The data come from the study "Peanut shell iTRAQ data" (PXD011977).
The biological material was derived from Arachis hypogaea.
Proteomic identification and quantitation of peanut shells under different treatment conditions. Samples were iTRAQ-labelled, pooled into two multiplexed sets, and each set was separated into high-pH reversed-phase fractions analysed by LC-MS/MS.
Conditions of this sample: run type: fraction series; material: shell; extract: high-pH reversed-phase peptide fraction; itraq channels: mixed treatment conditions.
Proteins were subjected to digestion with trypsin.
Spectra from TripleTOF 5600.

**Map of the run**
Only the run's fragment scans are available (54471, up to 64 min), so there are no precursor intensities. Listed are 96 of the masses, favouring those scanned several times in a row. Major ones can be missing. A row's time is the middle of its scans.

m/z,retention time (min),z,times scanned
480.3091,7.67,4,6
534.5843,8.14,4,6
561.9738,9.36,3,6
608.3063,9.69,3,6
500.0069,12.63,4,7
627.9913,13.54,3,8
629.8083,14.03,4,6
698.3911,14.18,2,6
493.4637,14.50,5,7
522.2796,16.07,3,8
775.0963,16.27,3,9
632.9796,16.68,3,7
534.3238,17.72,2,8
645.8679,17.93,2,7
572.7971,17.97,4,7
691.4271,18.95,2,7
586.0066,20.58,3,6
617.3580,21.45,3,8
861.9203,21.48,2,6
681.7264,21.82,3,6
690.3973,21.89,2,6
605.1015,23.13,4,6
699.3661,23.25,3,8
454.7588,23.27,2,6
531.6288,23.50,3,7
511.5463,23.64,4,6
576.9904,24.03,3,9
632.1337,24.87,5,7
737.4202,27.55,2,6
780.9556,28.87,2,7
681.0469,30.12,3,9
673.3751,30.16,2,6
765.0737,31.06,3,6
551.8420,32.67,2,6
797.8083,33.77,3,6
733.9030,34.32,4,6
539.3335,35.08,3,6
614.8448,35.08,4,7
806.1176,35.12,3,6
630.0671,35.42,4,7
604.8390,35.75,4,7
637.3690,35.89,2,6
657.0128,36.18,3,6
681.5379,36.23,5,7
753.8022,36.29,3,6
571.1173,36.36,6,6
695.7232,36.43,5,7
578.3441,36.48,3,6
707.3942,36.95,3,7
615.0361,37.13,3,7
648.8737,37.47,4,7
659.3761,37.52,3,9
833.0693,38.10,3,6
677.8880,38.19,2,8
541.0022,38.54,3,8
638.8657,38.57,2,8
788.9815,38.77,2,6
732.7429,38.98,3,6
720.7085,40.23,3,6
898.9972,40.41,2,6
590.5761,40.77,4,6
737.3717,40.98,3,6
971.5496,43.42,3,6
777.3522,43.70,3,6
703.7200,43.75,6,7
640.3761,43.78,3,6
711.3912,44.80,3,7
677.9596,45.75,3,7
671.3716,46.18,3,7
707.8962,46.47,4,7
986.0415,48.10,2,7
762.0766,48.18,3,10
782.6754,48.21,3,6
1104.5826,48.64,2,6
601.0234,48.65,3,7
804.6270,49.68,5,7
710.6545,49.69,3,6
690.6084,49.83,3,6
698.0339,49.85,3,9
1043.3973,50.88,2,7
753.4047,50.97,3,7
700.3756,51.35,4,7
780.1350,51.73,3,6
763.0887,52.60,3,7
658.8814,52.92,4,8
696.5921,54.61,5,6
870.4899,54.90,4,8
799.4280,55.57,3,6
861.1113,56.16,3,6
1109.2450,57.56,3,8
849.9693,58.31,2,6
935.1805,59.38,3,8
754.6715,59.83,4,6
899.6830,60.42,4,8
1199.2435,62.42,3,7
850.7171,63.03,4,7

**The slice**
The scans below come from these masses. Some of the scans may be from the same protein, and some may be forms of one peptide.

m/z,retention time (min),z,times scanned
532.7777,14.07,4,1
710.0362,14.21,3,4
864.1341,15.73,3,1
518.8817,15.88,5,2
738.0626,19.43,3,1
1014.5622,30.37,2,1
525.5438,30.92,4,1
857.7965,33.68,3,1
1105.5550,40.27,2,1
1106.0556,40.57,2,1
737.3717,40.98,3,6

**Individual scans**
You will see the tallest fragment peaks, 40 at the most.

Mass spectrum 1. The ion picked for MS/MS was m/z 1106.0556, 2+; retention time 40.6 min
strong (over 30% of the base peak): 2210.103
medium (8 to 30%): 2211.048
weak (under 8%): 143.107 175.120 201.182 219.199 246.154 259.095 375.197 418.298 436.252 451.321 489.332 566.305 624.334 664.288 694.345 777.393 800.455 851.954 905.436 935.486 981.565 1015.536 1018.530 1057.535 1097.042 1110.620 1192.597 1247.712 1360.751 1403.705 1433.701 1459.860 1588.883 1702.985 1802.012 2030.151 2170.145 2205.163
First choice: [+304.2054]-MEELQQELQLSSDEAR at M+1
Estimated probability: 0.90
Alternative assignments: -
Source protein: WIT1/2 N-terminal helical bundle domain-containing protein (Ahy_A03g016214, A0A445E2K3)
Assignments:
175.120	y1
246.154	y2
375.197	y3
436.252	b1
664.288	y6
694.345	b3
905.436	y8
935.486	b5
1018.530	y9
1097.042	p-17^2
1192.597	b7
1433.701	b9
2210.103	p

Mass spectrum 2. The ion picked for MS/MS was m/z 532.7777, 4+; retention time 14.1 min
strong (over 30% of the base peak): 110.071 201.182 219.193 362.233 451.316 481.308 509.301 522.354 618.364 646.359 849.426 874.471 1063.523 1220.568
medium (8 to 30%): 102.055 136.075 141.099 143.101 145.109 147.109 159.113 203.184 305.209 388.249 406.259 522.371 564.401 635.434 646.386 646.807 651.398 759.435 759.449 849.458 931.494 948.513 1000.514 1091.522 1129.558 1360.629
First choice: [+304.2054]-GFHIDGC[+57.0215]EASVEAK[+304.2054]
Estimated probability: 0.99
Alternative assignments: -
Source protein: Xyloglucan endotransglucosylase/hydrolase (Ahy_B06g084386, A0A444YRT1)
Assignments:
102.055	Imm-E
110.071	Imm-H
362.233	b1
451.316	y1
481.308	a2
509.301	b2
522.354	y2
618.364	a3
646.359	b3
651.398	y3
759.449	b4
874.471	b5
931.494	b6
1063.523	a7
1091.522	b7
1220.568	b8
1360.629	b10-18

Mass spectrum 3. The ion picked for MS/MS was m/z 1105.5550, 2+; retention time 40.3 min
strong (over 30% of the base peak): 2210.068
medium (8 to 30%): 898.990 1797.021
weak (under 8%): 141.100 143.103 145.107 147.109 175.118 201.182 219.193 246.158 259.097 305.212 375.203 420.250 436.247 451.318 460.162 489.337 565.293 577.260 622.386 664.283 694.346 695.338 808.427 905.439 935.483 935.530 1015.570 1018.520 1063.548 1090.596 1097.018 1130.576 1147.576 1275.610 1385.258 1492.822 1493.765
First choice: [+304.2054]-MEELQQELQLSSDEAR
Estimated probability: 0.99
Alternative assignments: -
Source protein: WIT1/2 N-terminal helical bundle domain-containing protein (Ahy_A03g016214, A0A445E2K3)
Assignments:
175.118	y1
246.158	y2
305.212	intact tag
375.203	y3
436.247	b1
565.293	b2
577.260	y5
664.283	y6
694.346	b3
905.439	y8
935.483	b5
1018.520	y9
1063.548	b6
1097.018	p-17^2
1147.576	y10
1275.610	y11

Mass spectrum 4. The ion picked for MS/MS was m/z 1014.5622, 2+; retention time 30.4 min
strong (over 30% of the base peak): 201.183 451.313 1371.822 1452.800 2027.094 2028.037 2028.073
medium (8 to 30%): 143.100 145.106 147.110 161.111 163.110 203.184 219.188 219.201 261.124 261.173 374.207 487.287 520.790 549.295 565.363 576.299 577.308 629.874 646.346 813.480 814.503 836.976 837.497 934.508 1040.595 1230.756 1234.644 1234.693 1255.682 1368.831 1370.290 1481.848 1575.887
First choice: TGQPYILQTNVFTGGK[+304.2054]
Estimated probability: 0.80
Alternative assignments: -
Source protein: Xyloglucan endotransglucosylase/hydrolase (Ahy_B06g084386, A0A444YRT1), if the peptide is right
Assignments:
451.313	y1
1255.682	y9
1481.848	y11
2028.073	p

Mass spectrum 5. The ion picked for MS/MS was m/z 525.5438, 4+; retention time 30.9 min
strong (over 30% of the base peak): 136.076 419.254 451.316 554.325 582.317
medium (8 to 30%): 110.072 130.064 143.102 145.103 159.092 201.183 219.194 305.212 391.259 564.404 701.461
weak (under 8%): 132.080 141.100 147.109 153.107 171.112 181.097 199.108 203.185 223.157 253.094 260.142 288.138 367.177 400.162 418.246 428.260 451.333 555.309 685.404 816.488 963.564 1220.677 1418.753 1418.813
First choice: [+304.2054]-NYVPTWAFDHIK[+304.2054]
Estimated probability: 0.99
Alternative assignments: -
Source protein: Xyloglucan endotransglucosylase/hydrolase (Ahy_B06g084386, A0A444YRT1)
Assignments:
110.072	Imm-H
136.076	Imm-Y
159.092	Imm-W
171.112	int PT-28
181.097	int PT-18
199.108	int PT
253.094	int DH
305.212	intact tag
391.259	a1
400.162	int FDH
419.254	b1
451.316	y1
554.325	a2
564.404	y2
582.317	b2
701.461	y3
816.488	y4
963.564	y5
1220.677	y7
1418.753	y9

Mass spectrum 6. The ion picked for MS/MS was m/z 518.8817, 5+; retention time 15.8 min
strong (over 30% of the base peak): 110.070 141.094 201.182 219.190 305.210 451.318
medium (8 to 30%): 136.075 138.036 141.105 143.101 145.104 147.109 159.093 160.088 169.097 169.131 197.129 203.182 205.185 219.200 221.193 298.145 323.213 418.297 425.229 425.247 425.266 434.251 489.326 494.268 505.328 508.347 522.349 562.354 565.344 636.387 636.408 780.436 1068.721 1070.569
First choice: [+304.2054]-SLELEGHVQASNAAVEEAK[+304.2054]
Estimated probability: 0.90
Alternative assignments: -
Source protein: WIT1/2 N-terminal helical bundle domain-containing protein (Ahy_A03g016214, A0A445E2K3)
Assignments:
110.070	Imm-H
305.210	intact tag
451.318	y1
505.328	b2
522.349	y2
780.436	y4
1070.569	b7

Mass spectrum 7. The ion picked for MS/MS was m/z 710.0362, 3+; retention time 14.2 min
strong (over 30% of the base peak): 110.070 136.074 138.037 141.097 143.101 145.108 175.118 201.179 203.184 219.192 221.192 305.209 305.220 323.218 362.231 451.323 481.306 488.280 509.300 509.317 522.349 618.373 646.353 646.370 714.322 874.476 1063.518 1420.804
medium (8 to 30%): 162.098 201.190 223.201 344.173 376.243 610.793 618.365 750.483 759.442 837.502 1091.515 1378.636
Same neutral mass as scan 2, in a different charge state and at about the same time. The peaks in common include that scan's b1, b2, b3, b4, b5, b7, y1 and y2.
First choice: [+304.2054]-GFHIDGC[+57.0215]EASVEAK[+304.2054]
Estimated probability: 0.99
Alternative assignments: -
Source protein: Xyloglucan endotransglucosylase/hydrolase (Ahy_B06g084386, A0A444YRT1)
Assignments:
110.070	Imm-H
305.209	intact tag
362.231	b1
451.323	y1
481.306	a2
509.300	b2
522.349	y2
610.793	b8^2
618.365	a3
646.353	b3
759.442	b4
837.502	y5
874.476	b5
1063.518	a7
1091.515	b7
1378.636	b10

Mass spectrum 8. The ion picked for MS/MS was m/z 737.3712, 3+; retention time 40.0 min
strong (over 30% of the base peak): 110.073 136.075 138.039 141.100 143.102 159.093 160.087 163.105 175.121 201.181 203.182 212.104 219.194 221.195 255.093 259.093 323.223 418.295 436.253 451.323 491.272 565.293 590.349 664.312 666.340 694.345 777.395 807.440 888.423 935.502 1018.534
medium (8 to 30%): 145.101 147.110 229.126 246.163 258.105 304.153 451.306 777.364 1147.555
The same neutral mass as scan 3, at another charge and at about the same time. Shared peaks include that scan's b1, b2, b3, y1, y9 and y10.
First choice: [+304.2054]-MEELQQELQLSSDEAR
Estimated probability: 0.90
Alternative assignments: -
Source protein: WIT1/2 N-terminal helical bundle domain-containing protein (Ahy_A03g016214, A0A445E2K3)
Assignments:
175.121	y1
229.126	y2-17
436.253	b1
565.293	b2
666.340	a3
694.345	b3
777.364	y7
888.423	y8-17
1018.534	y9
1147.555	y10

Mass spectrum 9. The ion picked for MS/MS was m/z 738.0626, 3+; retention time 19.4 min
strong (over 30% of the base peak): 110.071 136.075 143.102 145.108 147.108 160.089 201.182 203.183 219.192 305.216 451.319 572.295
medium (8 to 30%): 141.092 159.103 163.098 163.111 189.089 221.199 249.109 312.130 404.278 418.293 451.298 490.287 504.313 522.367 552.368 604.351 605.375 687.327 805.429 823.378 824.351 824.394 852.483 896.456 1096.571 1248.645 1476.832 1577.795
First choice: [+304.2054]-QGLESSVQDLTNNAK[+304.2054]
Estimated probability: 0.55
Alternative assignments: -
Source protein: WIT1/2 N-terminal helical bundle domain-containing protein (Ahy_A03g016214, A0A445E2K3), if the peptide is right
Assignments:
451.319	y1
490.287	b2
805.429	y12^2
1248.645	b9

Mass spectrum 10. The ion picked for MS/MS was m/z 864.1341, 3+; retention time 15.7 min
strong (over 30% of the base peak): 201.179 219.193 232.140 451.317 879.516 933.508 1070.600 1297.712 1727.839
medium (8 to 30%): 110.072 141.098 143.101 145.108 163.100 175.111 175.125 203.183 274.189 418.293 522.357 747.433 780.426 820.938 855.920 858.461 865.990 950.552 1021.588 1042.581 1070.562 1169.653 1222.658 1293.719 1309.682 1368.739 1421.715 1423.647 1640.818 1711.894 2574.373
Same neutral mass as scan 6, in a different charge state and at about the same time. Recurring here: scan 6's b7, y1, y2 and y4.
First choice: [+304.2054]-SLELEGHVQASNAAVEEAK[+304.2054]
Estimated probability: 0.98
Alternative assignments: -
Source protein: WIT1/2 N-terminal helical bundle domain-containing protein (Ahy_A03g016214, A0A445E2K3)
Assignments:
110.072	Imm-H
451.317	y1
522.357	y2
780.426	y4
820.938	b13^2
858.461	p-17^3
879.516	y5
933.508	b6
950.552	y6
1021.588	y7
1042.581	a7
1070.562	b7
1169.653	b8
1222.658	y9
1293.719	y10
1297.712	b9
1368.739	b10
1711.894	b14

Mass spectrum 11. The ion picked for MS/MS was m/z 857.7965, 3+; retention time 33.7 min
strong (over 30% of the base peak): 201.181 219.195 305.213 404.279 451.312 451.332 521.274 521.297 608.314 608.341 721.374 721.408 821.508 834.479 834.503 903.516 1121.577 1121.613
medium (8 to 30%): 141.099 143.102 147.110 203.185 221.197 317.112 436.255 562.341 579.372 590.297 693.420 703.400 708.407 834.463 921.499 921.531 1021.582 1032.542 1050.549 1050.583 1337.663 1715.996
First choice: [+304.2054]-TDSLLSEALSNN[+0.9840]AELEQK[+304.2054]
Estimated probability: 0.40
Alternative assignments: [+304.2054]-TDSLLSEALSN[+0.9840]NAELEQK[+304.2054], 0.35; [+304.2054]-TDSLLSEALSNNAELEQK[+304.2054] at M+1, 0.20
Source protein: WIT1/2 N-terminal helical bundle domain-containing protein (Ahy_A03g016214, A0A445E2K3)
Assignments (top candidate):
305.213	intact tag
451.312	y1
521.297	b2
562.341	y2-17
579.372	y2
590.297	b3-18
608.314	b3
703.400	b4-18
708.407	y3
721.408	b4
821.508	y4
834.479	b5
903.516	b6-18
921.531	b6
1021.582	y6
1032.542	b7-18
1050.549	b7
1121.613	b8
1337.663	y9

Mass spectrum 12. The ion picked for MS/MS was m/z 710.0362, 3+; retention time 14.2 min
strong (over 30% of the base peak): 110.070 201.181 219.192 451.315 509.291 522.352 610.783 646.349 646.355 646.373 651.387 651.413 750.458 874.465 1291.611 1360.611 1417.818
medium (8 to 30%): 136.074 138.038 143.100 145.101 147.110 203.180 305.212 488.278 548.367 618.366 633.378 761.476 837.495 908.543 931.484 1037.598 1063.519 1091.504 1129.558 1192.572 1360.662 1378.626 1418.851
Same precursor as scan 7 and at about the same time. Recurring here: that scan's b3, b5, b7, b8^2, b10, y1, y2 and y5.
First choice: [+304.2054]-GFHIDGC[+57.0215]EASVEAK[+304.2054]
Estimated probability: 0.99
Alternative assignments: -
Source protein: Xyloglucan endotransglucosylase/hydrolase (Ahy_B06g084386, A0A444YRT1)
Assignments:
110.070	Imm-H
305.212	intact tag
451.315	y1
509.291	b2
522.352	y2
610.783	b8^2
618.366	a3
633.378	y3-18
646.355	b3
651.387	y3
750.458	y4
837.495	y5
874.465	b5
908.543	y6
931.484	b6
1063.519	a7
1091.504	b7
1291.611	b9
1360.611	b10-18
1378.626	b10

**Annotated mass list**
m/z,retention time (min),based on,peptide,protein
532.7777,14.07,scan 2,[+304.2054]-GFHIDGC[+57.0215]EASVEAK[+304.2054],Xyloglucan endotransglucosylase/hydrolase (A0A444YRT1)
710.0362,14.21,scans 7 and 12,[+304.2054]-GFHIDGC[+57.0215]EASVEAK[+304.2054],Xyloglucan endotransglucosylase/hydrolase (A0A444YRT1)
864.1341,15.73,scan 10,[+304.2054]-SLELEGHVQASNAAVEEAK[+304.2054],WIT1/2 N-terminal helical bundle domain-containing protein (A0A445E2K3)
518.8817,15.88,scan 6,[+304.2054]-SLELEGHVQASNAAVEEAK[+304.2054],WIT1/2 N-terminal helical bundle domain-containing protein (A0A445E2K3)
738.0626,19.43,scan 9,[+304.2054]-QGLESSVQDLTNNAK[+304.2054] (uncertain),"WIT1/2 N-terminal helical bundle domain-containing protein (A0A445E2K3), if the peptide is right"
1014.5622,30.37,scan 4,TGQPYILQTNVFTGGK[+304.2054] (uncertain),"Xyloglucan endotransglucosylase/hydrolase (A0A444YRT1), if the peptide is right"
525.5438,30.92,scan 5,[+304.2054]-NYVPTWAFDHIK[+304.2054],Xyloglucan endotransglucosylase/hydrolase (A0A444YRT1)
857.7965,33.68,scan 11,[+304.2054]-TDSLLSEALSNN[+0.9840]AELEQK[+304.2054] (modification uncertain),WIT1/2 N-terminal helical bundle domain-containing protein (A0A445E2K3)
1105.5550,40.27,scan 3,[+304.2054]-MEELQQELQLSSDEAR,WIT1/2 N-terminal helical bundle domain-containing protein (A0A445E2K3)
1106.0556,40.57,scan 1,[+304.2054]-MEELQQELQLSSDEAR at M+1,WIT1/2 N-terminal helical bundle domain-containing protein (A0A445E2K3)
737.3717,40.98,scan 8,[+304.2054]-MEELQQELQLSSDEAR,WIT1/2 N-terminal helical bundle domain-containing protein (A0A445E2K3)

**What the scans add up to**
- Scans 1, 3, 6, 8, 10 and 11: 3 peptides of WIT1/2 N-terminal helical bundle domain-containing protein (Ahy_A03g016214, A0A445E2K3). These scans cover residues 190-205, 427-444 and 466-484 of its 1357 residues. Scan 9 may belong here too.
- Scans 2, 5, 7 and 12: 2 peptides of Xyloglucan endotransglucosylase/hydrolase (Ahy_B06g084386, A0A444YRT1). These scans cover residues 39-50 and 226-239 of its 297 residues. Scan 4 may belong here too.